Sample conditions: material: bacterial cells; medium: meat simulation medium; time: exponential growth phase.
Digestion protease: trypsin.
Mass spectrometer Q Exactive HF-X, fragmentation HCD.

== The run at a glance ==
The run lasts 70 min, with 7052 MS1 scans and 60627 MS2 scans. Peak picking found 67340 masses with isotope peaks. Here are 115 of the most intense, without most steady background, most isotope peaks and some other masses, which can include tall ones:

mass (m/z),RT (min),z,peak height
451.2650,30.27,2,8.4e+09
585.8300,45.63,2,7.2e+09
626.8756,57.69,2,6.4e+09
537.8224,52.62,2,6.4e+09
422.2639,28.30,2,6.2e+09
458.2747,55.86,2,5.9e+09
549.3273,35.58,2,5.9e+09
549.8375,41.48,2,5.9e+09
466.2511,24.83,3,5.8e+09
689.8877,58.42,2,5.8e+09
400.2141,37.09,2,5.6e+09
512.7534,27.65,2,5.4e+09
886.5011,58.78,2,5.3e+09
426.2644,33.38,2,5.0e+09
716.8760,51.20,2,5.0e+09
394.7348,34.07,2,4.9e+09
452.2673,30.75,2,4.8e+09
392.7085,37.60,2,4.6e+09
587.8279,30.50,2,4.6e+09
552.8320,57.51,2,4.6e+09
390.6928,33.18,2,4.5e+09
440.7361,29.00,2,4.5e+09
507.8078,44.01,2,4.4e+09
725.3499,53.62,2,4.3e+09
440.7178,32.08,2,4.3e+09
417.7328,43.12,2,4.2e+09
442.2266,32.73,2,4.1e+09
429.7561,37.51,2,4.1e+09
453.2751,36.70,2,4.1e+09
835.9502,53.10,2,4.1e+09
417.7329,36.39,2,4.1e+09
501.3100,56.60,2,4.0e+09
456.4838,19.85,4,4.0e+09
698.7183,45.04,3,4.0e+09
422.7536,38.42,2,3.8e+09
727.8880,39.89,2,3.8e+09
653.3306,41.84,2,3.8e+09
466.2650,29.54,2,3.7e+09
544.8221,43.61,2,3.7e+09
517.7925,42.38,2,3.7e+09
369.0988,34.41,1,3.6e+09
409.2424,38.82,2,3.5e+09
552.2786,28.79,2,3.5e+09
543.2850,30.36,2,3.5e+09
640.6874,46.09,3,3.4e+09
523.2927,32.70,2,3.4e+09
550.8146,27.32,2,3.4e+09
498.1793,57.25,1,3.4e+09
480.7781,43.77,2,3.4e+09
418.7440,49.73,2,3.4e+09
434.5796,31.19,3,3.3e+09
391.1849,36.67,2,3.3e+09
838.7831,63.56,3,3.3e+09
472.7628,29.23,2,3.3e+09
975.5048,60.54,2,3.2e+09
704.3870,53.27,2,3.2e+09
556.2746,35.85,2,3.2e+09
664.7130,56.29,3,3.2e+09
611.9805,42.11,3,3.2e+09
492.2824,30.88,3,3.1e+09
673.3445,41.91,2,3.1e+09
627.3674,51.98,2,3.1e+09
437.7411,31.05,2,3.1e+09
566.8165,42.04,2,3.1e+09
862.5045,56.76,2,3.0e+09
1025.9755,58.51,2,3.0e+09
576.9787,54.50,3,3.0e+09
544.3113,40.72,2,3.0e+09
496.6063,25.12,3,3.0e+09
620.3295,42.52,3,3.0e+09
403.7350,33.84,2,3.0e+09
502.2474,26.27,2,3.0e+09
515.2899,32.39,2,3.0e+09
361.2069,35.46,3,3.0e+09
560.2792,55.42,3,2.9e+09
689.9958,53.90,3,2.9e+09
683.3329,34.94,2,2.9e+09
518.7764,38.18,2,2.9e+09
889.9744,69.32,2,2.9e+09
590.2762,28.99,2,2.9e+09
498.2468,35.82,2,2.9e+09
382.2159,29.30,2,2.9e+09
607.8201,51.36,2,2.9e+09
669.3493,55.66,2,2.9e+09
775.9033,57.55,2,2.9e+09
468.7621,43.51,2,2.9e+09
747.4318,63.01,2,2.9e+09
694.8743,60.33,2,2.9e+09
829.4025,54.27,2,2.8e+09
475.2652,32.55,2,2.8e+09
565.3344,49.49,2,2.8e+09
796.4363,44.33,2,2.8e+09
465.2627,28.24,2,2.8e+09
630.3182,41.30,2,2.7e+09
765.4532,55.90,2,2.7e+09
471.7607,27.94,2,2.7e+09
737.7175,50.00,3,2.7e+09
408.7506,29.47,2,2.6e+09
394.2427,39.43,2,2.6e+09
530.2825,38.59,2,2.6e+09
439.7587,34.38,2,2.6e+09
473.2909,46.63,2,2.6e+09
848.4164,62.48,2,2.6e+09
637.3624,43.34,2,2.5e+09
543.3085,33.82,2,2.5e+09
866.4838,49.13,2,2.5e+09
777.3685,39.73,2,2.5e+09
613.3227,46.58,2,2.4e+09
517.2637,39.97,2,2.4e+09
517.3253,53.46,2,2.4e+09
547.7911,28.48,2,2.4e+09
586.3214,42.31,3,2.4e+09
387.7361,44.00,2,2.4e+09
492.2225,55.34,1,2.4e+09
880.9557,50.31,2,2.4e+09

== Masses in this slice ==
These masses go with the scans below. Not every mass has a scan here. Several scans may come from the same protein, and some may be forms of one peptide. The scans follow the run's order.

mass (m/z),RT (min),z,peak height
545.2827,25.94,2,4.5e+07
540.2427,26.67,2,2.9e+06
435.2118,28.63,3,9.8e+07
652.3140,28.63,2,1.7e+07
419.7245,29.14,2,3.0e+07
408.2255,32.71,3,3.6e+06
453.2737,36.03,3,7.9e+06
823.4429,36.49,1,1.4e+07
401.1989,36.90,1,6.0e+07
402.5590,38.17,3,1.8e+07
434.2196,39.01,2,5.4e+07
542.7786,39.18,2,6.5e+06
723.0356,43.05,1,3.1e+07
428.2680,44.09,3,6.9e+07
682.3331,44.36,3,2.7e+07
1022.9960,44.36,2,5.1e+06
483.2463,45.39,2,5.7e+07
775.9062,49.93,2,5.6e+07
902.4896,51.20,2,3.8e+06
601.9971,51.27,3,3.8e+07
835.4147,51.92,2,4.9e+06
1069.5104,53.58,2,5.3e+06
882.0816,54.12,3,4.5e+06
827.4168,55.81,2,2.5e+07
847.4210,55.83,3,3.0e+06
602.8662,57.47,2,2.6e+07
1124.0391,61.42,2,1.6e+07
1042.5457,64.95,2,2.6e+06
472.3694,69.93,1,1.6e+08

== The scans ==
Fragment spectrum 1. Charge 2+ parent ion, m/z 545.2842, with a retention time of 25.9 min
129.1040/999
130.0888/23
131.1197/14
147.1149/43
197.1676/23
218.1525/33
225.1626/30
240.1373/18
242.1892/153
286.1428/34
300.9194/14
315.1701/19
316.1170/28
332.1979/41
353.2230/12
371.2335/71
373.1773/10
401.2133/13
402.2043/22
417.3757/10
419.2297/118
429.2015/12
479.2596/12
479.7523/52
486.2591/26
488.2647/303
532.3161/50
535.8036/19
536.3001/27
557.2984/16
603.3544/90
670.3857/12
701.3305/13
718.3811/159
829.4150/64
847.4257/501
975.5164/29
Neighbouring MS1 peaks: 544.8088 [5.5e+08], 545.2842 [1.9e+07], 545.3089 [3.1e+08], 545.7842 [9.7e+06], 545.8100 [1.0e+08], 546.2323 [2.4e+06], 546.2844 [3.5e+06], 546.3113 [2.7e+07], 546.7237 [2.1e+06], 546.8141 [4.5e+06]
Identified fragments: none
Match: no confident match

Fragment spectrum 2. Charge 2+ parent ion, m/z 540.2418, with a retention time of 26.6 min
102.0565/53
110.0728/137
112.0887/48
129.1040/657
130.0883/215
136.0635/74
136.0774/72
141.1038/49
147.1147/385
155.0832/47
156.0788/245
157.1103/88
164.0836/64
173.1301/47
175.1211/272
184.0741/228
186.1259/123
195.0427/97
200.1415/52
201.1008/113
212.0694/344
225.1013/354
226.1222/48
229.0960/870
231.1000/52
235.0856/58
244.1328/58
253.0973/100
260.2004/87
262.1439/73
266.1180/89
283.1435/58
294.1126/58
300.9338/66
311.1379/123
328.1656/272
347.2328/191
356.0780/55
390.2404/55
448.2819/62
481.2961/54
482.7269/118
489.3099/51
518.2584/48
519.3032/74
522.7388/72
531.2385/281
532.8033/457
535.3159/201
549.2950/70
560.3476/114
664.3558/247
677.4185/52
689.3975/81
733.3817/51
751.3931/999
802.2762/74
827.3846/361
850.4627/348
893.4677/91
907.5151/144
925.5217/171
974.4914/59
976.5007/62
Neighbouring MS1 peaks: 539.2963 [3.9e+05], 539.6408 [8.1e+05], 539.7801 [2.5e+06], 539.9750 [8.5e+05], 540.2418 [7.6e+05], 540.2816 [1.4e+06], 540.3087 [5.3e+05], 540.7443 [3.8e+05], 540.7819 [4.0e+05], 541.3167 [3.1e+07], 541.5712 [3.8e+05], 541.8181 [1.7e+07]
Identified fragments:
| m/z | ion |
|---|---|
| 147.1147 | y1 +K |
| 260.2004 | y2 +I |
| 347.2328 | y3 +S |
| 549.2950 | y5 +SD |
| 827.3846 | y7 +YD |
| 482.7269 | y8++ +H |
| 253.0973 | b2 +N(deam)H |
| 129.1040 | y1-H2O |
| 130.0883 | y1-NH3 |
| 235.0856 | b2-H2O |
| 802.2762 | b7-H2O |
| 225.1013 | a2 |
| 531.2385 | p-H2O++ |
| 110.0728 | imm(H) |
| 136.0774 | imm(Y) |
Match: N(deam)HYDSDSIK
Certainty: 99%
Protein: DNA topoisomerase 4 subunit B (parE, A0AB35FWK8)

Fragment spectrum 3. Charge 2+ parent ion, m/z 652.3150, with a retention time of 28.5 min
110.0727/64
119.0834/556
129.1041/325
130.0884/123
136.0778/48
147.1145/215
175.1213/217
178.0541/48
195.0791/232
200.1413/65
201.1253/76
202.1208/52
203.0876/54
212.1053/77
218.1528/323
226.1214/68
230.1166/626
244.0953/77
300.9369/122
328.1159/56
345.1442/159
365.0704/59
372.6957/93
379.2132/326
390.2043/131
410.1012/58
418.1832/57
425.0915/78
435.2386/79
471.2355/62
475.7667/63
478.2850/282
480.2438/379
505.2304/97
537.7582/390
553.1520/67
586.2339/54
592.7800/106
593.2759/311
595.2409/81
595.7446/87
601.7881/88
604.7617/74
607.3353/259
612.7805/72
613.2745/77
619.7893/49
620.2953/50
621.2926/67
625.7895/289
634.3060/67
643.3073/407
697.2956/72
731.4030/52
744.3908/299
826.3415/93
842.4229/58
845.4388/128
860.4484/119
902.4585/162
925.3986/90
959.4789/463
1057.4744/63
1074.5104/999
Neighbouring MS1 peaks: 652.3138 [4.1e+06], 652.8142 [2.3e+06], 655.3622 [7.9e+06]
Identified fragments:
| m/z | ion |
|---|---|
| 175.1213 | y1 +R |
| 379.2132 | y3 +GF |
| 478.2850 | y4 +V |
| 744.3908 | y6 +HE |
| 372.6957 | y6++ |
| 845.4388 | y7 +T |
| 902.4585 | y8 +G |
| 959.4789 | y9 +G |
| 480.2438 | y9++ |
| 1074.5104 | y10 +D |
| 537.7582 | y10++ |
| 601.7881 | y11++ +Q |
| 230.1166 | b2 +TQ |
| 345.1442 | b3 +D |
| 697.2956 | b7 |
| 826.3415 | b8 +E |
| 471.2355 | y9-H2O++ |
| 1057.4744 | y10-NH3 |
| 592.7800 | y11-H2O++ |
| 593.2759 | y11-NH3++ |
| 212.1053 | b2-H2O |
| 328.1159 | b3-NH3 |
| 202.1208 | a2 |
| 643.3073 | p-H2O++ |
| 244.0953 | int QD |
| 110.0727 | imm(H) |
Match: TQDGGTHEVGFR
Certainty: 99%
Protein: DNA topoisomerase 4 subunit B (parE, A0AB35FWK8)

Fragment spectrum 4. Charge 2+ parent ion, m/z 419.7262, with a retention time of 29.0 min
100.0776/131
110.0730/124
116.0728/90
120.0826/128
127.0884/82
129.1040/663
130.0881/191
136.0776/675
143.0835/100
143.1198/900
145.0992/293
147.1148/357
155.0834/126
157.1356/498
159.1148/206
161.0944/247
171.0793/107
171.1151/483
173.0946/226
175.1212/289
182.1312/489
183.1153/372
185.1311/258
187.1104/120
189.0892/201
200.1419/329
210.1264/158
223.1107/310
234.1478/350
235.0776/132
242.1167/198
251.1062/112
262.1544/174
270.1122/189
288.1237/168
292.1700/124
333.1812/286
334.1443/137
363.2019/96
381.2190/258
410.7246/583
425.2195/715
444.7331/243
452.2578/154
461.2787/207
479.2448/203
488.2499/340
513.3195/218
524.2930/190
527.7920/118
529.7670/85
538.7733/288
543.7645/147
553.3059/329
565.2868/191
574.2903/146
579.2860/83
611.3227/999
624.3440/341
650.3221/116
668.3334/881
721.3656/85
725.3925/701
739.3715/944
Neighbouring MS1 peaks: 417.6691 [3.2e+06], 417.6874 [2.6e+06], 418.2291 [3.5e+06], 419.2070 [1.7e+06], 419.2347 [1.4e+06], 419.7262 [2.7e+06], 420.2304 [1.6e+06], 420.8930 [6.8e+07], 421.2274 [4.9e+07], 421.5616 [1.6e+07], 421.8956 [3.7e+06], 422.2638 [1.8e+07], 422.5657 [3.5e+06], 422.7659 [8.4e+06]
Identified fragments:
| m/z | ion |
|---|---|
| 147.1148 | y1 +K |
| 234.1478 | y2 +S |
| 381.2190 | y3 +F |
| 452.2578 | y4 +A |
| 553.3059 | y5 +T |
| 668.3334 | y6 +D |
| 739.3715 | y7 +A |
| 171.1151 | b2 +VA |
| 129.1040 | y1-H2O |
| 130.0881 | y1-NH3 |
| 650.3221 | y6-H2O |
| 721.3656 | y7-H2O |
| 143.1198 | a2 |
| 270.1122 | int ADT-H2O |
| 288.1237 | int ADT |
| 120.0826 | imm(F) |
Match: VADTAFSK
Certainty: 99%
Protein: DNA topoisomerase 4 subunit B (parE, A0AB35FWK8)

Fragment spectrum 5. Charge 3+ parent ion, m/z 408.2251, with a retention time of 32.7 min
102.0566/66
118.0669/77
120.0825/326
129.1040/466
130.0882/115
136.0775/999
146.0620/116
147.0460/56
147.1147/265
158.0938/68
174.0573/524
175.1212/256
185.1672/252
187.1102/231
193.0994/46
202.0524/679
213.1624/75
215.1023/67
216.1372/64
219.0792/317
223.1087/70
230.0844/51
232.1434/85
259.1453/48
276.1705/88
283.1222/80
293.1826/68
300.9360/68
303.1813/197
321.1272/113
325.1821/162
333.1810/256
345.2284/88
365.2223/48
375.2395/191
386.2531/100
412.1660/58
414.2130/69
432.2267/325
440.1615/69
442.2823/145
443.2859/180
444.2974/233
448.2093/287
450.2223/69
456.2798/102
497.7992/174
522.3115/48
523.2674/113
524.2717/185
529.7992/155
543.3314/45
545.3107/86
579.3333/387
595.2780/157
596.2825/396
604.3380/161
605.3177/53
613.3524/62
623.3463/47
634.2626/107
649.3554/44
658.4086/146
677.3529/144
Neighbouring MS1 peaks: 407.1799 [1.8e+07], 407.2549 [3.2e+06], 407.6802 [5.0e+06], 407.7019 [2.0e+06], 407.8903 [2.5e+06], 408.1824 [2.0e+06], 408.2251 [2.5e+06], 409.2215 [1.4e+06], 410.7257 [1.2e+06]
Identified fragments:
| m/z | ion |
|---|---|
| 175.1212 | y1 +R |
| 232.1434 | y2 +G |
| 303.1813 | y3 +A |
| 432.2267 | y4 +E |
| 545.3107 | y5 +I |
| 456.2798 | y8++ +RPL |
| 529.7992 | y9++ +M(ox) |
| 677.3529 | b5 |
| 524.2717 | b9++ |
| 158.0938 | y1-NH3 |
| 414.2130 | y4-H2O |
| 497.7992 | y9-CH4SO++ |
| 613.3524 | b5-CH4SO |
| 649.3554 | a5 |
| 102.0566 | imm(E) |
| 136.0775 | imm(Y) |
Match: YM(ox)RPLIEAGR at M+1
Certainty: 98%
Protein: DNA topoisomerase 4 subunit B (parE, A0AB35FWK8)

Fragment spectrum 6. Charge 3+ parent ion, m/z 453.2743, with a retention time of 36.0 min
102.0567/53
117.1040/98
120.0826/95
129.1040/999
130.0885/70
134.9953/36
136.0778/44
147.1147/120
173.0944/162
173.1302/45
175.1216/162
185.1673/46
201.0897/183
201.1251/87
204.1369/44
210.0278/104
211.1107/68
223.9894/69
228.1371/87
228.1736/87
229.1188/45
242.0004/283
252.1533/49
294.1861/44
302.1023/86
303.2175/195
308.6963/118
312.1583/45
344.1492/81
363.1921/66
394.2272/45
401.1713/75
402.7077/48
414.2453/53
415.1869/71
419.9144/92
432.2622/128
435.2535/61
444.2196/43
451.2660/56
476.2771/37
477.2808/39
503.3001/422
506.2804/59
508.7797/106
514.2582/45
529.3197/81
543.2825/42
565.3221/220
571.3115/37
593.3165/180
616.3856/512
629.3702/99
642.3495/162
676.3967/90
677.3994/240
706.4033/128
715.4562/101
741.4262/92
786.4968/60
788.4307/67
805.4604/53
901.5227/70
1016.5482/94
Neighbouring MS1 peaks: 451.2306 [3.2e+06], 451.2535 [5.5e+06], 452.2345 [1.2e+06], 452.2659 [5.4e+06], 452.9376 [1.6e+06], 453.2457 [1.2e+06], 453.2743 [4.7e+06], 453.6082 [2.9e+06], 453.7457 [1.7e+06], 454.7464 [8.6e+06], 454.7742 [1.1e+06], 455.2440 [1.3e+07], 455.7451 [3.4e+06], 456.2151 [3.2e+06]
Identified fragments:
| m/z | ion |
|---|---|
| 175.1216 | y1 +R |
| 303.2175 | y2 +K |
| 432.2622 | y3 +E |
| 503.3001 | y4 +A |
| 252.1533 | y4++ |
| 616.3856 | y5 +L |
| 308.6963 | y5++ |
| 715.4562 | y6 +V |
| 786.4968 | y7 +A |
| 901.5227 | y8 +D |
| 451.2660 | y8++ |
| 1016.5482 | y9 +D |
| 508.7797 | y9++ |
| 565.3221 | y10++ +I |
| 629.3702 | y11++ +K |
| 419.9144 | y11+++ |
| 228.1736 | b2 +VK |
| 571.3115 | b5 +IDD |
| 642.3495 | b6 +A |
| 741.4262 | b7 +V |
| 302.1023 | int DDA |
| 344.1492 | int IDD |
| 401.1713 | int DDAV |
| 415.1869 | int IDDA |
| 102.0567 | imm(E) |
Match: VKIDDAVLAEKR at M+1
Certainty: 99%
Protein: DNA topoisomerase 4 subunit B (parE, A0AB35FWK8)

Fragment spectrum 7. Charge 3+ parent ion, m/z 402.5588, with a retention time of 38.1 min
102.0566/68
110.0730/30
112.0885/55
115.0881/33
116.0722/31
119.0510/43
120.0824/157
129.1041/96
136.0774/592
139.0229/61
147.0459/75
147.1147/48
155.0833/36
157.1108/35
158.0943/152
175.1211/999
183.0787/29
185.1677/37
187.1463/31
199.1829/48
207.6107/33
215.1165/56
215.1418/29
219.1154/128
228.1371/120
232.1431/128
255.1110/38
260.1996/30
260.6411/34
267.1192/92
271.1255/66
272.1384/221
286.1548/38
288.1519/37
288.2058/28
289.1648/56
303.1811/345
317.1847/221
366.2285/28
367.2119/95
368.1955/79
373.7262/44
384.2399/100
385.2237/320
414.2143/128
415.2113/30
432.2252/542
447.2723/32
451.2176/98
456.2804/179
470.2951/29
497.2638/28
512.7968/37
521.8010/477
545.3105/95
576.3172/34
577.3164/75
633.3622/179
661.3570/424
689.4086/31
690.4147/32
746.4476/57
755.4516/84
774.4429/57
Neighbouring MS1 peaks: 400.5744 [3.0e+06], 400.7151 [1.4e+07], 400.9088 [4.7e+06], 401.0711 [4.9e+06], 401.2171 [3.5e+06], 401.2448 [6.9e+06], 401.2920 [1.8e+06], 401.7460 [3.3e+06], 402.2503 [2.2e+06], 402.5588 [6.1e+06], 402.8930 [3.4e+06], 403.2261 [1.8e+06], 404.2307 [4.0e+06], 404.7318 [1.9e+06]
Identified fragments:
| m/z | ion |
|---|---|
| 175.1211 | y1 +R |
| 232.1431 | y2 +G |
| 303.1811 | y3 +A |
| 432.2252 | y4 +E |
| 545.3105 | y5 +I |
| 755.4516 | y7 +PL |
| 456.2804 | y8++ +R |
| 521.8010 | y9++ +M |
| 451.2176 | b3 +YMR |
| 661.3570 | b5 +PL |
| 774.4429 | b6 +I |
| 157.1108 | y1-H2O |
| 158.0943 | y1-NH3 |
| 215.1165 | y2-NH3 |
| 286.1548 | y3-NH3 |
| 414.2143 | y4-H2O |
| 207.6107 | y4-H2O++ |
| 447.2723 | y8-H2O++ |
| 512.7968 | y9-H2O++ |
| 267.1192 | a2 |
| 633.3622 | a5 |
| 746.4476 | a6 |
| 288.1519 | int MR |
| 102.0566 | imm(E) |
| 112.0885 | imm(R-NH3) |
| 136.0774 | imm(Y) |
Match: YMRPLIEAGR
Certainty: 99%
Protein: DNA topoisomerase 4 subunit B (parE, A0AB35FWK8)

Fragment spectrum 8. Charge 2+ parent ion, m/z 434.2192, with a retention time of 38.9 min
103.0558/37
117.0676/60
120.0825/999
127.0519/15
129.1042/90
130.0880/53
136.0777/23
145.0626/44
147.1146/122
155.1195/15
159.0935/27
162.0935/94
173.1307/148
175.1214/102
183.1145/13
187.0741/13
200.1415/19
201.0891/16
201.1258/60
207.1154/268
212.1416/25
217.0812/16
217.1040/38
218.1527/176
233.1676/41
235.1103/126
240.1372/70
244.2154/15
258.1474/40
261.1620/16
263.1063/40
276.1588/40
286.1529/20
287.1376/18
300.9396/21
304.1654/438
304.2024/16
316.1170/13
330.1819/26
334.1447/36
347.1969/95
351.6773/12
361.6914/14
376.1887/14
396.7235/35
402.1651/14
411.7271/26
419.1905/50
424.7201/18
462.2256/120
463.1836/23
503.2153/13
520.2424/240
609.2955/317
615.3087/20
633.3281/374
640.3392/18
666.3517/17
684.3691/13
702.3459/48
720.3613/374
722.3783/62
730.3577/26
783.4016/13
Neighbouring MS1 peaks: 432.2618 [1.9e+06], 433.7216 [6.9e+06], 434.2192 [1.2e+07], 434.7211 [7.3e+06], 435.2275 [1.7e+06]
Identified fragments:
| m/z | ion |
|---|---|
| 175.1214 | y1 +R |
| 304.1654 | y2 +E |
| 419.1905 | y3 +D |
| 520.2424 | y4 +T |
| 633.3281 | y5 +L |
| 720.3613 | y6 +S |
| 235.1103 | b2 +FS |
| 286.1529 | y2-H2O |
| 287.1376 | y2-NH3 |
| 402.1651 | y3-NH3 |
| 503.2153 | y4-NH3 |
| 702.3459 | y6-H2O |
| 351.6773 | y6-H2O++ |
| 330.1819 | b3-H2O |
| 207.1154 | a2 |
| 173.1307 | int SL-CO |
| 183.1145 | int SL-H2O |
| 201.1258 | int SL |
| 120.0825 | imm(F) |
Match: FSLTDER
Certainty: 99%
Protein: DNA topoisomerase 4 subunit B (parE, A0AB35FWK8)
Probable co-eluting peptide: GSIFDAEK (2+), giving b2 145.0626, y1 147.1146, b3 258.1474, y2 276.1588, y3 347.1969, y4 462.2256, y5 609.2955, y6 722.3783

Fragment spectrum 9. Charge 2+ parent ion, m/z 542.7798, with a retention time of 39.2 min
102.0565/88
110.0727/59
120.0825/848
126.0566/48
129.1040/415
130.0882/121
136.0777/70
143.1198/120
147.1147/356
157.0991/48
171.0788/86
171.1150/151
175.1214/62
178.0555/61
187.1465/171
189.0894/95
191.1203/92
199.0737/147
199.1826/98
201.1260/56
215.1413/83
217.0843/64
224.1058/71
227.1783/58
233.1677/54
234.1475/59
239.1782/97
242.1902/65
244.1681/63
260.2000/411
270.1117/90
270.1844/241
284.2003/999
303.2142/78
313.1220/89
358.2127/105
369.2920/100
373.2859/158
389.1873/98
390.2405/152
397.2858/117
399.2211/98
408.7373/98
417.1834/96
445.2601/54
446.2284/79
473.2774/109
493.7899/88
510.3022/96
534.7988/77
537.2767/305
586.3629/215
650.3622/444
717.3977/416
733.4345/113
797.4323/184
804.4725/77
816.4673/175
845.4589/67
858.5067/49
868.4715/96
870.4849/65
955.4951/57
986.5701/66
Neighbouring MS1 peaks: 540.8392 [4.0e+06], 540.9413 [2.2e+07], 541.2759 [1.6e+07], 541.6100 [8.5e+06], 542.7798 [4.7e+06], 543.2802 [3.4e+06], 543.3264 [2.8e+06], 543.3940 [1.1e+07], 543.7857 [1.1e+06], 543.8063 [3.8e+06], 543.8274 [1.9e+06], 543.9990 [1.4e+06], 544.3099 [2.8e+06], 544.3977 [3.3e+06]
Identified fragments:
| m/z | ion |
|---|---|
| 147.1147 | y1 +K |
| 390.2405 | y4 +SGV |
| 537.2767 | y5 +M(ox) |
| 650.3622 | y6 +L |
| 797.4323 | y7 +F |
| 399.2211 | y7++ |
| 868.4715 | y8 +A |
| 955.4951 | y9 +S |
| 217.0843 | b2 +ES |
| 129.1040 | y1-H2O |
| 130.0882 | y1-NH3 |
| 473.2774 | y5-CH4SO |
| 586.3629 | y6-CH4SO |
| 733.4345 | y7-CH4SO |
| 804.4725 | y8-CH4SO |
| 199.0737 | b2-H2O |
| 270.1117 | b3-H2O |
| 417.1834 | b4-H2O |
| 102.0565 | a1 |
| 189.0894 | a2 |
| 120.0825 | imm(F) |
Match: ESAFLM(ox)SGVK
Certainty: 99%
Protein: DNA topoisomerase 4 subunit B (parE, A0AB35FWK8)
Probable co-eluting peptide: VGLVGELDRK (2+), giving b2 157.0991, b3 270.1844, y6 717.3977, y7 816.4673, y9 986.5701

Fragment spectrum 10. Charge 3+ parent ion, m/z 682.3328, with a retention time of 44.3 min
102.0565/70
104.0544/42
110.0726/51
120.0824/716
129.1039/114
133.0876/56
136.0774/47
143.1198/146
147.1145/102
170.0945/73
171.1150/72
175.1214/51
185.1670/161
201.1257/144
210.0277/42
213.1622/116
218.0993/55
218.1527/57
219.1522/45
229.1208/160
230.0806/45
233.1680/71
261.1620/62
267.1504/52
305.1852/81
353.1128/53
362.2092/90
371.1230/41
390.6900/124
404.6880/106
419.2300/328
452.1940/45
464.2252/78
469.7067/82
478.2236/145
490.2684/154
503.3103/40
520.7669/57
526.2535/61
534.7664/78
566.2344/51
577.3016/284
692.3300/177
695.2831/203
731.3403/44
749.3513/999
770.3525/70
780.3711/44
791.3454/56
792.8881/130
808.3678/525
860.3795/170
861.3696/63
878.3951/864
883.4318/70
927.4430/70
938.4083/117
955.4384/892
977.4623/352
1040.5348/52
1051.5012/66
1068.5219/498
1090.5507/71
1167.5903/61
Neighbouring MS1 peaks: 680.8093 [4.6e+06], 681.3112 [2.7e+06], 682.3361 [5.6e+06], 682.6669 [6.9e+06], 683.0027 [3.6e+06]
Identified fragments:
| m/z | ion |
|---|---|
| 147.1145 | y1 +K |
| 218.1527 | y2 +A |
| 305.1852 | y3 +S |
| 362.2092 | y4 +G |
| 419.2300 | y5 +G |
| 490.2684 | y6 +A |
| 577.3016 | y7 +S |
| 692.3300 | y8 +D |
| 749.3513 | y9 +G |
| 878.3951 | y10 +E |
| 977.4623 | y11 +V |
| 1090.5507 | y12 +L |
| 452.1940 | b4 |
| 566.2344 | b5 +N |
| 695.2831 | b6 +E |
| 808.3678 | b7 +L |
| 404.6880 | b7++ |
| 955.4384 | b8 +F |
| 478.2236 | b8++ |
| 1068.5219 | b9 +L |
| 534.7664 | b9++ |
| 1167.5903 | b10 +V |
| 129.1039 | y1-H2O |
| 201.1257 | y2-NH3 |
| 731.3403 | y9-H2O |
| 860.3795 | y10-H2O |
| 861.3696 | y10-NH3 |
| 791.3454 | b7-NH3 |
| 938.4083 | b8-NH3 |
| 469.7067 | b8-NH3++ |
| 1051.5012 | b9-NH3 |
| 526.2535 | b9-NH3++ |
| 780.3711 | a7 |
| 927.4430 | a8 |
| 1040.5348 | a9 |
| 185.1670 | int LV-CO |
| 213.1622 | int LV |
| 229.1208 | int VE |
| 233.1680 | int LF-CO |
| 261.1620 | int LF |
| 102.0565 | imm(E) |
| 110.0726 | imm(H) |
| 120.0824 | imm(F) |
Match: NAEHNELFLVEGDSAGGSAK
Certainty: 99%
Protein: DNA topoisomerase 4 subunit B (parE, A0AB35FWK8)

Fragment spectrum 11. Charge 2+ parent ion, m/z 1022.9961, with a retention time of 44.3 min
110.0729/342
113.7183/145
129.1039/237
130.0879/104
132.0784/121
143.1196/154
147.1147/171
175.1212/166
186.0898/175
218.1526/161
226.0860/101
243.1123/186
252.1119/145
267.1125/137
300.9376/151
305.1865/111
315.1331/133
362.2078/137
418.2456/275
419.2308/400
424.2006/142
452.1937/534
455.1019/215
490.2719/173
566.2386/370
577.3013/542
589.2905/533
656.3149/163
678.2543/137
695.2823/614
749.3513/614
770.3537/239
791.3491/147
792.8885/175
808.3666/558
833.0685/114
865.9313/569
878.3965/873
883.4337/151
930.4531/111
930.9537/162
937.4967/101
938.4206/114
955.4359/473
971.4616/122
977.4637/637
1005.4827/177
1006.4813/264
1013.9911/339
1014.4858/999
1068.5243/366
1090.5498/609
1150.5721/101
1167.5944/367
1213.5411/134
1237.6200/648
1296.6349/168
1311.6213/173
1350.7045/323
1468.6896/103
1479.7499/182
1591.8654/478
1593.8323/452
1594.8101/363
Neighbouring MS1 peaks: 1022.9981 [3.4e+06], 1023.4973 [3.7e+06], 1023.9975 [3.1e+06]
Same neutral mass as scan 10, at another charge and at about the same time. Recurring here: scan 10's y4, y5, y6, y7, y9, y10, y11 and y12.
Identified fragments:
| m/z | ion |
|---|---|
| 147.1147 | y1 +K |
| 218.1526 | y2 +A |
| 305.1865 | y3 +S |
| 362.2078 | y4 +G |
| 419.2308 | y5 +G |
| 490.2719 | y6 +A |
| 577.3013 | y7 +S |
| 749.3513 | y9 +GD |
| 878.3965 | y10 +E |
| 977.4637 | y11 +V |
| 1090.5498 | y12 +L |
| 1237.6200 | y13 +F |
| 1350.7045 | y14 +L |
| 1479.7499 | y15 +E |
| 865.9313 | y17++ +HN |
| 930.4531 | y18++ +E |
| 186.0898 | b2 +NA |
| 315.1331 | b3 +E |
| 452.1937 | b4 +H |
| 566.2386 | b5 +N |
| 695.2823 | b6 +E |
| 808.3666 | b7 +L |
| 955.4359 | b8 +F |
| 1068.5243 | b9 +L |
| 1167.5944 | b10 +V |
| 1296.6349 | b11 +E |
| 1468.6896 | b13 +GD |
| 129.1039 | y1-H2O |
| 130.0879 | y1-NH3 |
| 678.2543 | b6-NH3 |
| 791.3491 | b7-NH3 |
| 1150.5721 | b10-NH3 |
| 424.2006 | a4 |
| 1013.9911 | p-H2O++ |
| 1014.4858 | p-NH3++ |
| 252.1119 | int HN |
| 267.1125 | int EH |
| 110.0729 | imm(H) |
| 930.9537 | y18++ isotope |
Match: NAEHNELFLVEGDSAGGSAK
Certainty: 99%
Protein: DNA topoisomerase 4 subunit B (parE, A0AB35FWK8)

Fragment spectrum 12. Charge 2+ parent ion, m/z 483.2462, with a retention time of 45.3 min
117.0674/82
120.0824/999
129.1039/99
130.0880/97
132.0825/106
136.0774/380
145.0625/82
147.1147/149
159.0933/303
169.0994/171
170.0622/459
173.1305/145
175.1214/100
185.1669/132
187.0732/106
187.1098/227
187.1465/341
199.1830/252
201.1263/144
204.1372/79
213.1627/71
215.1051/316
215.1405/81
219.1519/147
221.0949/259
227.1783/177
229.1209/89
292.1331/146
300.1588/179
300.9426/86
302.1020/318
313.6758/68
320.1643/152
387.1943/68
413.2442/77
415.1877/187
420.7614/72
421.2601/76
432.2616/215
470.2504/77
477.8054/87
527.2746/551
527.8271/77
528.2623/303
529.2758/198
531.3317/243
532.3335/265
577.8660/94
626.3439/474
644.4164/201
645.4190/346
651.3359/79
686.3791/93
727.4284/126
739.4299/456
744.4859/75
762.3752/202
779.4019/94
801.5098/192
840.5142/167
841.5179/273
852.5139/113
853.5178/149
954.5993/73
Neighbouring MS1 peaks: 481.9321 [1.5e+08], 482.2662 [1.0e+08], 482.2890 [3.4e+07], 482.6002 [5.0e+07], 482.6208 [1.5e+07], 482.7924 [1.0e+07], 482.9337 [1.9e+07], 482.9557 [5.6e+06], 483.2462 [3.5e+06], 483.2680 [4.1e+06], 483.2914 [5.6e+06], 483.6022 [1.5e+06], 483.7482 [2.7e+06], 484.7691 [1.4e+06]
Identified fragments:
| m/z | ion |
|---|---|
| 147.1147 | y1 +K |
| 651.3359 | y5 |
| 779.4019 | y6 +Q |
| 129.1039 | y1-H2O |
| 130.0880 | y1-NH3 |
| 762.3752 | y6-NH3 |
| 120.0824 | imm(F) |
| 159.0933 | imm(W) |
Match: WQEDFIK
Certainty: 95%
Protein: DNA topoisomerase 4 subunit B (parE, A0AB35FWK8)

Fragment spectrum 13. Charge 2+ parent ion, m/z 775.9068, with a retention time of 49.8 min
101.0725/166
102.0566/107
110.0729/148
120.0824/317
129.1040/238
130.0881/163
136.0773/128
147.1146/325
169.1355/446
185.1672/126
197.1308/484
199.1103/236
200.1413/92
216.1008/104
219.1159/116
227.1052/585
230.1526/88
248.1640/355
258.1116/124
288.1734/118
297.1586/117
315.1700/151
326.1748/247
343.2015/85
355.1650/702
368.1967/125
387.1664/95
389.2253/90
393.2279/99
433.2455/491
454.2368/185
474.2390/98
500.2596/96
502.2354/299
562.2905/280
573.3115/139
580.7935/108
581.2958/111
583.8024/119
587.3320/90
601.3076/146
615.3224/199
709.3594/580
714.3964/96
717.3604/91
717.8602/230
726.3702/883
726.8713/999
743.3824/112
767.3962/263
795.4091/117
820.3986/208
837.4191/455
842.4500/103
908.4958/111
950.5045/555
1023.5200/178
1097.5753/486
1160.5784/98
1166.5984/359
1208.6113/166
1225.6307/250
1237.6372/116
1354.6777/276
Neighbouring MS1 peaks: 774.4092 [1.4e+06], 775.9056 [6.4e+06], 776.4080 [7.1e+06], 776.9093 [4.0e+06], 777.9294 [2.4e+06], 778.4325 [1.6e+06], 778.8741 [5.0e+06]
Identified fragments:
| m/z | ion |
|---|---|
| 147.1146 | y1 +K |
| 248.1640 | y2 +T |
| 433.2455 | y4 +GQ |
| 562.2905 | y5 +E |
| 709.3594 | y6 +F |
| 837.4191 | y7 +Q |
| 950.5045 | y8 +L |
| 1097.5753 | y9 +F |
| 1225.6307 | y10 +Q |
| 1354.6777 | y11 +E |
| 726.3702 | y12++ +P |
| 197.1308 | b2 +VP |
| 326.1748 | b3 +E |
| 454.2368 | b4 +Q |
| 601.3076 | b5 +F |
| 714.3964 | b6 +L |
| 842.4500 | b7 +Q |
| 129.1040 | y1-H2O |
| 130.0881 | y1-NH3 |
| 230.1526 | y2-H2O |
| 820.3986 | y7-NH3 |
| 1208.6113 | y10-NH3 |
| 717.3604 | y12-H2O++ |
| 717.8602 | y12-NH3++ |
| 169.1355 | a2 |
| 573.3115 | a5 |
| 767.3962 | p-NH3++ |
| 199.1103 | int PE-CO |
| 227.1052 | int PE |
| 258.1116 | int EQ |
| 355.1650 | int PEQ |
| 389.2253 | int QFL |
| 502.2354 | int PEQF |
| 615.3224 | int PEQFL |
| 743.3824 | int PEQFLQ |
| 101.0725 | imm(Q) |
| 102.0566 | imm(E) |
| 120.0824 | imm(F) |
| 726.8713 | y12++ isotope |
Match: VPEQFLQFEGQTK
Certainty: 99%
Protein: DNA topoisomerase 4 subunit B (parE, A0AB35FWK8)

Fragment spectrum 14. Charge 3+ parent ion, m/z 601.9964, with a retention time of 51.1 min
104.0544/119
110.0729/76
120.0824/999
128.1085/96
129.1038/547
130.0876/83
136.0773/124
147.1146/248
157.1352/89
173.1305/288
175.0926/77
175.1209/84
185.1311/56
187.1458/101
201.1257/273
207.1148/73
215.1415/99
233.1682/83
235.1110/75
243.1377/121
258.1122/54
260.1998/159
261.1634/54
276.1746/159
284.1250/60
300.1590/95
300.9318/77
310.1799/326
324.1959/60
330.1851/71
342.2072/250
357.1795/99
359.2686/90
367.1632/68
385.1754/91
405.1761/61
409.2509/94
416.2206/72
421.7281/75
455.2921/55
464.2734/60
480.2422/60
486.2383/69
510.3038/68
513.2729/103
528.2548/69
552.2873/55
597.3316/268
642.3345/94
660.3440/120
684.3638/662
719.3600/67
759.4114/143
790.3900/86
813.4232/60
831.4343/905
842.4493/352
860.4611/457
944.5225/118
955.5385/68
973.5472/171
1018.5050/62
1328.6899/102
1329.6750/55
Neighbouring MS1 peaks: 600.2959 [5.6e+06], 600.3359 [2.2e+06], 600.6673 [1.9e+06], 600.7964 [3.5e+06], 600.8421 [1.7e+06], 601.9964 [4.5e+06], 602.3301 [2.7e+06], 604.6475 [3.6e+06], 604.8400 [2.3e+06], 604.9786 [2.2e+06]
Identified fragments:
| m/z | ion |
|---|---|
| 147.1146 | y1 +K |
| 310.1799 | y2 +Y |
| 409.2509 | y3 +V |
| 510.3038 | y4 +T |
| 597.3316 | y5 +S |
| 684.3638 | y6 +S |
| 831.4343 | y7 +F |
| 416.2206 | y7++ |
| 944.5225 | y8 +I |
| 1328.6899 | y12 |
| 201.1257 | b2 +VT |
| 759.4114 | b7 |
| 860.4611 | b8 +T |
| 973.5472 | b9 +I |
| 129.1038 | y1-H2O |
| 130.0876 | y1-NH3 |
| 813.4232 | y7-H2O |
| 330.1851 | b3-H2O |
| 842.4493 | b8-H2O |
| 421.7281 | b8-H2O++ |
| 955.5385 | b9-H2O |
| 173.1305 | a2 |
| 187.1458 | int TI-CO |
| 207.1148 | int FS-CO |
| 215.1415 | int TI |
| 233.1682 | int IF-CO |
| 235.1110 | int FS |
| 261.1634 | int IF |
| 276.1746 | int FK |
| 284.1250 | int PDA |
| 385.1754 | int PDAT |
| 120.0824 | imm(F) |
| 136.0773 | imm(Y) |
Match: VTFKPDATIFSSTVYK
Certainty: 99%
Protein: DNA topoisomerase 4 subunit B (parE, A0AB35FWK8)

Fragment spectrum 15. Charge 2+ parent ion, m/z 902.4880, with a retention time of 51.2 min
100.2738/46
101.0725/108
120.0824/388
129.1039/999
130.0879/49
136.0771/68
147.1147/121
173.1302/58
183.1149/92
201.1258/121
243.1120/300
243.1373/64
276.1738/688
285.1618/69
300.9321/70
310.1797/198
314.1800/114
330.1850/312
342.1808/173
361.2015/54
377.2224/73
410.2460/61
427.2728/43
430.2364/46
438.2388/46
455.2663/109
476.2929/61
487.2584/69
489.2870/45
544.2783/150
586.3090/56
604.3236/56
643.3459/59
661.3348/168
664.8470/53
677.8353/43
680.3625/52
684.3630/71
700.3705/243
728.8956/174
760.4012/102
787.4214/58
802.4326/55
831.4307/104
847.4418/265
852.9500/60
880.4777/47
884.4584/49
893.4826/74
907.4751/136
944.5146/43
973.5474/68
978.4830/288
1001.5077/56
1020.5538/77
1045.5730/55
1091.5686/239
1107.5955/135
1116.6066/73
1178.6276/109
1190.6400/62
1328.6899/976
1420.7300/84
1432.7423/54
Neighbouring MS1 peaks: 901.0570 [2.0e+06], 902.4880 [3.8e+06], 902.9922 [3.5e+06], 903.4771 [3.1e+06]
Same neutral mass as scan 14, at another charge and at about the same time. The peaks in common include scan 14's b2, b9, y1, y2, y6, y7, y8 and y12.
Identified fragments:
| m/z | ion |
|---|---|
| 147.1147 | y1 +K |
| 310.1797 | y2 +Y |
| 684.3630 | y6 |
| 831.4307 | y7 +F |
| 944.5146 | y8 +I |
| 1045.5730 | y9 +T |
| 1116.6066 | y10 +A |
| 1328.6899 | y12 +PD |
| 664.8470 | y12++ |
| 728.8956 | y13++ +K |
| 802.4326 | y14++ +F |
| 852.9500 | y15++ +T |
| 201.1258 | b2 +VT |
| 476.2929 | b4 +FK |
| 973.5474 | b9 |
| 604.3236 | b11++ +FS |
| 129.1039 | y1-H2O |
| 130.0879 | y1-NH3 |
| 183.1149 | b2-H2O |
| 330.1850 | b3-H2O |
| 173.1302 | a2 |
| 893.4826 | p-H2O++ |
| 377.2224 | int TFK |
| 120.0824 | imm(F) |
| 136.0771 | imm(Y) |
Match: VTFKPDATIFSSTVYK
Certainty: 99%
Protein: DNA topoisomerase 4 subunit B (parE, A0AB35FWK8)
Probable co-eluting peptide: IEAAGGQASLFVGDVQSR (2+), giving b2 243.1373, y4 489.2870, y6 661.3348, y7 760.4012, y8 907.4751, y9 1020.5538, y10 1107.5955, y11 1178.6276, y14 1420.7300

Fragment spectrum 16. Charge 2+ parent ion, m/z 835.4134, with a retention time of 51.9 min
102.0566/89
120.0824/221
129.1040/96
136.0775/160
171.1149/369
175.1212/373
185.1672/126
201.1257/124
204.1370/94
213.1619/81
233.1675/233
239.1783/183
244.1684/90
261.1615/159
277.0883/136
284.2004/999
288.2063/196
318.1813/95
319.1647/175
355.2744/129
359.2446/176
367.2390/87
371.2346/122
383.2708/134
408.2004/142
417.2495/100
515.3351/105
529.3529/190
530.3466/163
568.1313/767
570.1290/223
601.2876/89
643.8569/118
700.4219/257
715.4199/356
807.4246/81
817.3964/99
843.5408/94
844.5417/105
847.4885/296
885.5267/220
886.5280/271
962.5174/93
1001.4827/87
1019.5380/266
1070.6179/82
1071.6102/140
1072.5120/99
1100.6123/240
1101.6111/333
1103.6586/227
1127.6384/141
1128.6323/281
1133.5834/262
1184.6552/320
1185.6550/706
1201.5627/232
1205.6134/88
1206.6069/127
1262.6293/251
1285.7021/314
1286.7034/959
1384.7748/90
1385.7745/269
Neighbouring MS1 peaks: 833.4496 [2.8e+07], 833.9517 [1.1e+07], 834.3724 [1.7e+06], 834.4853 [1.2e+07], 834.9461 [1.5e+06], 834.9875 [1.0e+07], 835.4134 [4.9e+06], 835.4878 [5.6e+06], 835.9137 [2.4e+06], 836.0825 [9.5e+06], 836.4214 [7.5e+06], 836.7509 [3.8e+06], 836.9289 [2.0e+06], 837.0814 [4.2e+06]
Identified fragments:
| m/z | ion |
|---|---|
| 175.1212 | y1 +R |
| 288.2063 | y2 +I |
| 515.3351 | y4 +NL |
| 700.4219 | y6 +GQ |
| 847.4885 | y7 +F |
| 962.5174 | y8 +D |
| 1019.5380 | y9 +G |
| 1133.5834 | y10 +N |
| 1262.6293 | y11 +E |
| 261.1615 | b2 +FL |
| 408.2004 | b3 +M(ox) |
| 233.1675 | a2 |
| 102.0566 | imm(E) |
| 120.0824 | imm(F) |
Match: FLM(ox)ENGDFGQNLIR
Certainty: 99%
Protein: DNA topoisomerase 4 subunit B (parE, A0AB35FWK8)
Probable co-eluting peptide: VAIVTGGGQGIGEGIALR (2+), giving b2 171.1149, b3 284.2004, y3 359.2446, b4 383.2708, y5 529.3529, y7 715.4199, y9 885.5267, y13 1184.6552, y14 1285.7021, y15 1384.7748

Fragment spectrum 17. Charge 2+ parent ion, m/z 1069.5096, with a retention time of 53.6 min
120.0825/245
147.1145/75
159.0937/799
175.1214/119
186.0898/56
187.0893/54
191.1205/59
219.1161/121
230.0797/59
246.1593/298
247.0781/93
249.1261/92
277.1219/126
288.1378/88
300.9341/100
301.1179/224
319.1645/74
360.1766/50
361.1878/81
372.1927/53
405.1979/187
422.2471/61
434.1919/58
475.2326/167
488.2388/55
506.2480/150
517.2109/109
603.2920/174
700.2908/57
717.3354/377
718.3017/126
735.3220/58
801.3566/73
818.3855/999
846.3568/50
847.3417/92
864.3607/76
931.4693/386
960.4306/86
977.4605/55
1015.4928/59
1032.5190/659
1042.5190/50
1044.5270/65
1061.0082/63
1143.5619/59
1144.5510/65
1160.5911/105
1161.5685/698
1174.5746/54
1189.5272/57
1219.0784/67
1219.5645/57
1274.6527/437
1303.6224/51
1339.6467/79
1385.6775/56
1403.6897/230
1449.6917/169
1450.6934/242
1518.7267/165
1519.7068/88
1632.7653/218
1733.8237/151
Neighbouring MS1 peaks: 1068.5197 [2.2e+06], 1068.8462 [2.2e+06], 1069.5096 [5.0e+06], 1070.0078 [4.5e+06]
Identified fragments:
| m/z | ion |
|---|---|
| 175.1214 | y1 +R |
| 246.1593 | y2 +A |
| 361.1878 | y3 +D |
| 475.2326 | y4 +N |
| 603.2920 | y5 +Q |
| 717.3354 | y6 +N |
| 818.3855 | y7 +T |
| 931.4693 | y8 +I |
| 1032.5190 | y9 +T |
| 1161.5685 | y10 +E |
| 1274.6527 | y11 +L |
| 1403.6897 | y12 +E |
| 1518.7267 | y13 +D |
| 1632.7653 | y14 +N |
| 1733.8237 | y15 +T |
| 219.1161 | b2 +FA |
| 405.1979 | b3 +W |
| 506.2480 | b4 +T |
| 735.3220 | b6 +ND |
| 864.3607 | b7 +E |
| 977.4605 | b8 +L |
| 801.3566 | y7-NH3 |
| 1015.4928 | y9-NH3 |
| 1143.5619 | y10-H2O |
| 1144.5510 | y10-NH3 |
| 1385.6775 | y12-H2O |
| 488.2388 | b4-H2O |
| 718.3017 | b6-NH3 |
| 846.3568 | b7-H2O |
| 847.3417 | b7-NH3 |
| 960.4306 | b8-NH3 |
| 1189.5272 | b10-H2O |
| 191.1205 | a2 |
| 230.0797 | int ND |
| 288.1378 | int WT |
| 301.1179 | int NDA |
| 517.2109 | int WTND |
| 120.0825 | imm(F) |
| 159.0937 | imm(W) |
Match: FAWTNDELETITNQNDAR
Certainty: 99%
Protein: DNA topoisomerase 4 subunit B (parE, A0AB35FWK8)

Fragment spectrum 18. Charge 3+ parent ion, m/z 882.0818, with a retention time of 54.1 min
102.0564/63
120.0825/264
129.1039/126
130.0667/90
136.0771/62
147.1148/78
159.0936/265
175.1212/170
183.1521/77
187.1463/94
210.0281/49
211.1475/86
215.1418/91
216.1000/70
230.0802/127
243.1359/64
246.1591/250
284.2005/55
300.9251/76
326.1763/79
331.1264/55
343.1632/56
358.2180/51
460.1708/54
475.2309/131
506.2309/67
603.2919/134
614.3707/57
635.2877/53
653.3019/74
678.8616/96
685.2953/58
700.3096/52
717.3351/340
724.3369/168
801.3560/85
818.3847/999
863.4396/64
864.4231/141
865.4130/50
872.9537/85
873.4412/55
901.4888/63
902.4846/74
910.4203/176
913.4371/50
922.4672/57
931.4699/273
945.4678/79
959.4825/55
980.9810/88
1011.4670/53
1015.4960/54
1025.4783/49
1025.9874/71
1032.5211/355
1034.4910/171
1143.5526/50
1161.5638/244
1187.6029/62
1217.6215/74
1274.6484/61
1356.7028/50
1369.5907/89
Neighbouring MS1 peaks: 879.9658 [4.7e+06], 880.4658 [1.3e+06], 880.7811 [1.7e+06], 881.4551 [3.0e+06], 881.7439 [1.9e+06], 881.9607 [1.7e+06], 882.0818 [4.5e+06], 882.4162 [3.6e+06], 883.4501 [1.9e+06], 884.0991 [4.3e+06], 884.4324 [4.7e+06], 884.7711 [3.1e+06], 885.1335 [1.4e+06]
Identified fragments:
| m/z | ion |
|---|---|
| 175.1212 | y1 +R |
| 246.1591 | y2 +A |
| 475.2309 | y4 +ND |
| 603.2919 | y5 +Q |
| 717.3351 | y6 +N |
| 818.3847 | y7 +T |
| 931.4699 | y8 +I |
| 1032.5211 | y9 +T |
| 1161.5638 | y10 +E |
| 1274.6484 | y11 +L |
| 506.2309 | b4 |
| 653.3019 | b5 +F |
| 724.3369 | b6 +A |
| 910.4203 | b7 +W |
| 1011.4670 | b8 +T |
| 1369.5907 | b11 +NDE |
| 685.2953 | b11++ |
| 913.4371 | b15++ |
| 700.3096 | y6-NH3 |
| 801.3560 | y7-NH3 |
| 1015.4960 | y9-NH3 |
| 1143.5526 | y10-H2O |
| 635.2877 | b5-H2O |
| 187.1463 | int TI-CO |
| 215.1418 | int TI |
| 216.1000 | int TN |
| 230.0802 | int ND |
| 243.1359 | int EL |
| 331.1264 | int TND |
| 460.1708 | int TNDE |
| 102.0564 | imm(E) |
| 120.0825 | imm(F) |
| 159.0936 | imm(W) |
Match: FDDKFAWTNDELETITNQNDAR at M+1
Certainty: 99%
Protein: DNA topoisomerase 4 subunit B (parE, A0AB35FWK8)

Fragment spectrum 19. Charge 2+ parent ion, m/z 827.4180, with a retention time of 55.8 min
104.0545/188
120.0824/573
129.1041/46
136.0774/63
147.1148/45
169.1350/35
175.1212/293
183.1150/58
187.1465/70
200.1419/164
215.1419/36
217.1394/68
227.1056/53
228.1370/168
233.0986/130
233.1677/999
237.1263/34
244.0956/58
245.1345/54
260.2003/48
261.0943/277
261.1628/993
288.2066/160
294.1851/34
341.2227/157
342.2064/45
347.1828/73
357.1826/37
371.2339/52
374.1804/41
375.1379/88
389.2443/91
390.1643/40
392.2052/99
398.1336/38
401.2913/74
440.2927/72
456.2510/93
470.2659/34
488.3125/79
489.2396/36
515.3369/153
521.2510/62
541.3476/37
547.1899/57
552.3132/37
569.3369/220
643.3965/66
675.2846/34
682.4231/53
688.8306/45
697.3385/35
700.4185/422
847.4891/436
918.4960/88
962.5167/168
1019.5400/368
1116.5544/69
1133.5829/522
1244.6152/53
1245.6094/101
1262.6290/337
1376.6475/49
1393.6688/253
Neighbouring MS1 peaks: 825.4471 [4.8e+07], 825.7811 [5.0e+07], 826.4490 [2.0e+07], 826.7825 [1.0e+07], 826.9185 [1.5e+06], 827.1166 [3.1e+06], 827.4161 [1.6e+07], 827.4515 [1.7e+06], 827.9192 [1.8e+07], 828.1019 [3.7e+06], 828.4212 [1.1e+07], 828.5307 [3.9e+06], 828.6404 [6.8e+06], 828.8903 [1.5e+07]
Against scan 16, this peptide measures about 15.99 Da lighter. The peaks in common include scan 16's y2, y4, y6, y7, y8, y9, y10 and y11. Moved by the same mass: that scan's b3 to 392.2052.
Identified fragments:
| m/z | ion |
|---|---|
| 175.1212 | y1 +R |
| 288.2066 | y2 +I |
| 401.2913 | y3 +L |
| 515.3369 | y4 +N |
| 643.3965 | y5 +Q |
| 700.4185 | y6 +G |
| 847.4891 | y7 +F |
| 962.5167 | y8 +D |
| 1019.5400 | y9 +G |
| 1133.5829 | y10 +N |
| 1262.6290 | y11 +E |
| 1393.6688 | y12 +M |
| 697.3385 | y12++ |
| 261.1628 | b2 +FL |
| 392.2052 | b3 +M |
| 521.2510 | b4 +E |
| 1116.5544 | y10-NH3 |
| 1244.6152 | y11-H2O |
| 1245.6094 | y11-NH3 |
| 1376.6475 | y12-NH3 |
| 688.8306 | y12-NH3++ |
| 675.2846 | b6-NH3 |
| 233.1677 | a2 |
| 200.1419 | int NL-CO |
| 217.1394 | int LM-CO |
| 228.1370 | int NL |
| 233.0986 | int ME-CO |
| 244.0956 | int EN |
| 245.1345 | int LM |
| 261.0943 | int ME |
| 341.2227 | int NLI |
| 374.1804 | int LME |
| 375.1379 | int MEN |
| 104.0545 | imm(M) |
| 120.0824 | imm(F) |
Match: FLMENGDFGQNLIR
Certainty: 99%
Protein: DNA topoisomerase 4 subunit B (parE, A0AB35FWK8)

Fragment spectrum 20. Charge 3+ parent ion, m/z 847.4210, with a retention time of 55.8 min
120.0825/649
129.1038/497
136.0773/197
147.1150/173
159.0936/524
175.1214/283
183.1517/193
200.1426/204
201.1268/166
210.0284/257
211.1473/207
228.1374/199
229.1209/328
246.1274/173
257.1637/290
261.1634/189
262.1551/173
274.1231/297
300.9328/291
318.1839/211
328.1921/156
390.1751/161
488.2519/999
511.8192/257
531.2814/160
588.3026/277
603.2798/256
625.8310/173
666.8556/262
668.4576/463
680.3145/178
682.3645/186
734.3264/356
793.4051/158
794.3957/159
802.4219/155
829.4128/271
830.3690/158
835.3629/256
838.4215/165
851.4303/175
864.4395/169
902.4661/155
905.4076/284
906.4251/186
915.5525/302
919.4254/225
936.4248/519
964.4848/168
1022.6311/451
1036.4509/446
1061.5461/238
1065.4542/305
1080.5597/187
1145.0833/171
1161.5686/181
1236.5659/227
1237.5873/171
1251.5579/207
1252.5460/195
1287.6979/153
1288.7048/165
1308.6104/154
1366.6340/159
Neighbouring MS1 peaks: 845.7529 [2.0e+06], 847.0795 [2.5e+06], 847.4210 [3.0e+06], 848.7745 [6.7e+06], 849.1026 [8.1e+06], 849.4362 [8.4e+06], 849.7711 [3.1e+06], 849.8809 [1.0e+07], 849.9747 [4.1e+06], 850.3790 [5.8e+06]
Identified fragments:
| m/z | ion |
|---|---|
| 175.1214 | y1 +R |
| 262.1551 | y2 +S |
| 488.2519 | y4 +PE |
| 603.2798 | y5 +D |
| 734.3264 | y6 +M |
| 835.3629 | y7 +T |
| 936.4248 | y8 +T |
| 1065.4542 | y9 +E |
| 1251.5579 | y10 +W |
| 964.4848 | b9 |
| 1287.6979 | b12 +PLL |
| 793.4051 | b14-NH3++ |
| 228.1374 | int GLG |
| 120.0825 | imm(F) |
| 159.0936 | imm(W) |
| 1288.7048 | b12 isotope |
Match: FKGLGEM(ox)NAPLLWETTMDPESR at M+2
Certainty: 90%
Protein: DNA topoisomerase 4 subunit B (parE, A0AB35FWK8)

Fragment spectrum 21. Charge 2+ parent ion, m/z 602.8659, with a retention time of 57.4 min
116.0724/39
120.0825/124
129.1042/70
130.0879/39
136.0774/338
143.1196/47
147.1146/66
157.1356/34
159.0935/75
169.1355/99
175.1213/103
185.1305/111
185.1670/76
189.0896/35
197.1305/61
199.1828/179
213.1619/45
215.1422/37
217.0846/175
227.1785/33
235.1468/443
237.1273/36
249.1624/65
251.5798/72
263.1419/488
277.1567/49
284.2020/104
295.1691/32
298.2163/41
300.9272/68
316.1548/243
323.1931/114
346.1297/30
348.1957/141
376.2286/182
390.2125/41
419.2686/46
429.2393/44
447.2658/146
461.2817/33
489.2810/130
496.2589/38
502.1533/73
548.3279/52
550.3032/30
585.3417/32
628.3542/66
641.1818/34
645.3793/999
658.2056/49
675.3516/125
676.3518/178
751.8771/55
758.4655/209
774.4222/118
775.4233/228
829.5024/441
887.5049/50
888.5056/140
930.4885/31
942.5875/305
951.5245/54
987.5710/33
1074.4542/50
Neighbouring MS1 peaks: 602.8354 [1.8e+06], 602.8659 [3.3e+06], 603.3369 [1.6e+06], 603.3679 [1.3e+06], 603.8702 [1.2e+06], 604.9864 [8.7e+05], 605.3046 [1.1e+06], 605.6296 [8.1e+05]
Identified fragments:
| m/z | ion |
|---|---|
| 175.1213 | y1 +R |
| 548.3279 | y4 +PLY |
| 645.3793 | y5 +P |
| 323.1931 | y5++ |
| 758.4655 | y6 +L |
| 829.5024 | y7 +A |
| 942.5875 | y8 +I |
| 263.1419 | b2 +VY |
| 376.2286 | b3 +I |
| 447.2658 | b4 +A |
| 628.3542 | y5-NH3 |
| 235.1468 | a2 |
| 419.2686 | a4 |
| 157.1356 | int IA-CO |
| 185.1305 | int IA |
| 249.1624 | int YI-CO |
| 277.1567 | int YI |
| 298.2163 | int IAL |
| 348.1957 | int YIA |
| 461.2817 | int YIAL |
| 136.0774 | imm(Y) |
Match: VYIALPPLYR
Certainty: 99%
Protein: DNA topoisomerase 4 subunit B (parE, A0AB35FWK8)

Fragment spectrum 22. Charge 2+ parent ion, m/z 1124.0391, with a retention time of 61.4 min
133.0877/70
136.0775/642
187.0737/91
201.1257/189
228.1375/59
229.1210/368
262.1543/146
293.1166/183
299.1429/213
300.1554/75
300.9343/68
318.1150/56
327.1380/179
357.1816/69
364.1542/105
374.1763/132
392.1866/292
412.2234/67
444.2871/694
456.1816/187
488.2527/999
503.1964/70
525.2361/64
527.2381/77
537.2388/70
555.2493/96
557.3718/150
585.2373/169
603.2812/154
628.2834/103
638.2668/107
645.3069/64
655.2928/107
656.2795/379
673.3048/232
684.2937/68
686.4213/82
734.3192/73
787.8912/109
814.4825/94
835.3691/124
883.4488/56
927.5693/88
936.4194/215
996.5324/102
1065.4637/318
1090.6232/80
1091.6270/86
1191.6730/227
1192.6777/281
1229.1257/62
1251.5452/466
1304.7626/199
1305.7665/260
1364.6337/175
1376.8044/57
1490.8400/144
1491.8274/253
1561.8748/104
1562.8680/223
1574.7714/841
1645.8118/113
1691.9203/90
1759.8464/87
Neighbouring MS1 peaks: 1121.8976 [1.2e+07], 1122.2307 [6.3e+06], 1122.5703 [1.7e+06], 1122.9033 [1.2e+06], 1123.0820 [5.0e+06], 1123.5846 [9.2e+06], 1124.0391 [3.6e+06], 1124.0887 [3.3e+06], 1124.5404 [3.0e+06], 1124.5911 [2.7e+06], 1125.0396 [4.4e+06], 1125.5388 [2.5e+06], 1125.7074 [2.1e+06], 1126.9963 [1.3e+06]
Identified fragments:
| m/z | ion |
|---|---|
| 262.1543 | y2 +SR |
| 488.2527 | y4 +PE |
| 603.2812 | y5 +D |
| 734.3192 | y6 +M |
| 835.3691 | y7 +T |
| 936.4194 | y8 +T |
| 1065.4637 | y9 +E |
| 1251.5452 | y10 +W |
| 1364.6337 | y11 +L |
| 1574.7714 | y13 +PL |
| 787.8912 | y13++ |
| 1645.8118 | y14 +A |
| 1759.8464 | y15 +N |
| 228.1375 | b3 +GLG |
| 357.1816 | b4 +E |
| 673.3048 | b7 +MNA |
| 883.4488 | b9 +PL |
| 996.5324 | b10 +L |
| 374.1763 | y3-NH3 |
| 585.2373 | b6-NH3 |
| 655.2928 | b7-H2O |
| 656.2795 | b7-NH3 |
| 645.3069 | a7 |
| 187.0737 | int GE |
| 318.1150 | int GEM |
Match: GLGEMNAPLLWETTMDPESR
Certainty: 99%
Protein: DNA topoisomerase 4 subunit B (parE, A0AB35FWK8)
Probable co-eluting peptide: EVYYEANAITYLQELPSIK (2+), giving b2 229.1210, b3 392.1866, y4 444.2871, b4 555.2493, y5 557.3718, b5 684.2937, y6 686.4213, y7 814.4825, y8 927.5693, y9 1090.6232, y10 1191.6730, y11 1304.7626

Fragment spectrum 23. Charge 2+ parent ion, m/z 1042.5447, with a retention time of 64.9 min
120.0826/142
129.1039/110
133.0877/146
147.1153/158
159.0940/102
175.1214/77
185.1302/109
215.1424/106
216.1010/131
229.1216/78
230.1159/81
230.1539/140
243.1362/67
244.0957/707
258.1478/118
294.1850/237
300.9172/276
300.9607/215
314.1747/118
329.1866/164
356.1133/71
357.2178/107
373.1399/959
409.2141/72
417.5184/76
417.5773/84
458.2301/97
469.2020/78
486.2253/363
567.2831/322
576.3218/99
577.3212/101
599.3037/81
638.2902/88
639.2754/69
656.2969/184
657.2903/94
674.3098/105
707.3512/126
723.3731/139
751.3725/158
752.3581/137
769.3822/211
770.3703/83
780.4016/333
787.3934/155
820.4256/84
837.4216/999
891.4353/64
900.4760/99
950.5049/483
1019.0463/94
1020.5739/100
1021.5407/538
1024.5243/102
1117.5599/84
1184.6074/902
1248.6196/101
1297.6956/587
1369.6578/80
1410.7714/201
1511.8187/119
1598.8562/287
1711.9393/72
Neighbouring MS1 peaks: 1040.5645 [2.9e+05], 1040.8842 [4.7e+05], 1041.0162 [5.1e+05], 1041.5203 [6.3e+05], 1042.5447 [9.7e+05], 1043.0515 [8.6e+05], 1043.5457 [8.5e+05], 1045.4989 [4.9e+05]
Identified fragments:
| m/z | ion |
|---|---|
| 147.1153 | y1 +K |
| 294.1850 | y2 +F |
| 409.2141 | y3 +D |
| 567.2831 | y5 +GT |
| 723.3731 | y7 +GV |
| 780.4016 | y8 +G |
| 837.4216 | y9 +G |
| 950.5049 | y10 +I |
| 1021.5407 | y11 +A |
| 1184.6074 | y12 +Y |
| 1297.6956 | y13 +I |
| 1410.7714 | y14 +L |
| 1511.8187 | y15 +T |
| 1598.8562 | y16 +S |
| 1711.9393 | y17 +I |
| 244.0957 | b2 +NE |
| 373.1399 | b3 +E |
| 486.2253 | b4 +I |
| 674.3098 | b6 +ST |
| 787.3934 | b7 +L |
| 900.4760 | b8 +I |
| 129.1039 | y1-H2O |
| 356.1133 | b3-NH3 |
| 469.2020 | b4-NH3 |
| 656.2969 | b6-H2O |
| 657.2903 | b6-NH3 |
| 769.3822 | b7-H2O |
| 770.3703 | b7-NH3 |
| 1117.5599 | b10-NH3 |
| 216.1010 | a2 |
| 458.2301 | a4 |
| 185.1302 | int AI |
| 215.1424 | int TL |
| 243.1362 | int EI |
| 258.1478 | int VGT |
| 120.0826 | imm(F) |
Match: NEEISTLIYAIGGGVGTDFK
Certainty: 99%
Protein: DNA topoisomerase 4 subunit B (parE, A0AB35FWK8)

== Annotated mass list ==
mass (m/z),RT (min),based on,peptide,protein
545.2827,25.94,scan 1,unknown,-
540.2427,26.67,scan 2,N(deam)HYDSDSIK,parE
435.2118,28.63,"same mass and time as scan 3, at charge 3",TQDGGTHEVGFR,parE
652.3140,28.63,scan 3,TQDGGTHEVGFR,parE
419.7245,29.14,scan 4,VADTAFSK,parE
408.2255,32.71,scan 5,YM(ox)RPLIEAGR at M+1,parE
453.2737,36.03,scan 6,VKIDDAVLAEKR at M+1,parE
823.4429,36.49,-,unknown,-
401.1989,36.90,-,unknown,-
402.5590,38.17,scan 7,YMRPLIEAGR,parE
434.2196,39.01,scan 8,FSLTDER,parE
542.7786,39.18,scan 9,ESAFLM(ox)SGVK,parE
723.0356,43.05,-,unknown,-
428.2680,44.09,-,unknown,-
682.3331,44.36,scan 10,NAEHNELFLVEGDSAGGSAK,parE
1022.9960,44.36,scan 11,NAEHNELFLVEGDSAGGSAK,parE
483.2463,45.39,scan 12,WQEDFIK,parE
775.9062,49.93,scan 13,VPEQFLQFEGQTK,parE
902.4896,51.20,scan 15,VTFKPDATIFSSTVYK,parE
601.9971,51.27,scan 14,VTFKPDATIFSSTVYK,parE
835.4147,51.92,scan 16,FLM(ox)ENGDFGQNLIR,parE
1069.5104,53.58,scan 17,FAWTNDELETITNQNDAR,parE
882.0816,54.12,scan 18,FDDKFAWTNDELETITNQNDAR at M+1,parE
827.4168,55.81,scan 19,FLMENGDFGQNLIR,parE
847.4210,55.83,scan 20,FKGLGEM(ox)NAPLLWETTMDPESR at M+2,parE
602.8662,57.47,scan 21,VYIALPPLYR,parE
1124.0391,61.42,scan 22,GLGEMNAPLLWETTMDPESR,parE
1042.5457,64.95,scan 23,NEEISTLIYAIGGGVGTDFK,parE
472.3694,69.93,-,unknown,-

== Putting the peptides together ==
- Scans 2, 3, 4, 5, 6, 7, 8, 9, 10, 11, 12, 13, 14, 15, 16, 17, 18, 19, 20, 21, 22 and 23: 18 peptides of DNA topoisomerase 4 subunit B (parE, A0AB35FWK8). These scans cover residues 5-13, 141-147, 169-184, 194-210, 277-288, 329-341, 364-377, 420-439, 470-497, 522-541, 549-570, 576-597 and 602-613 of its 690 residues.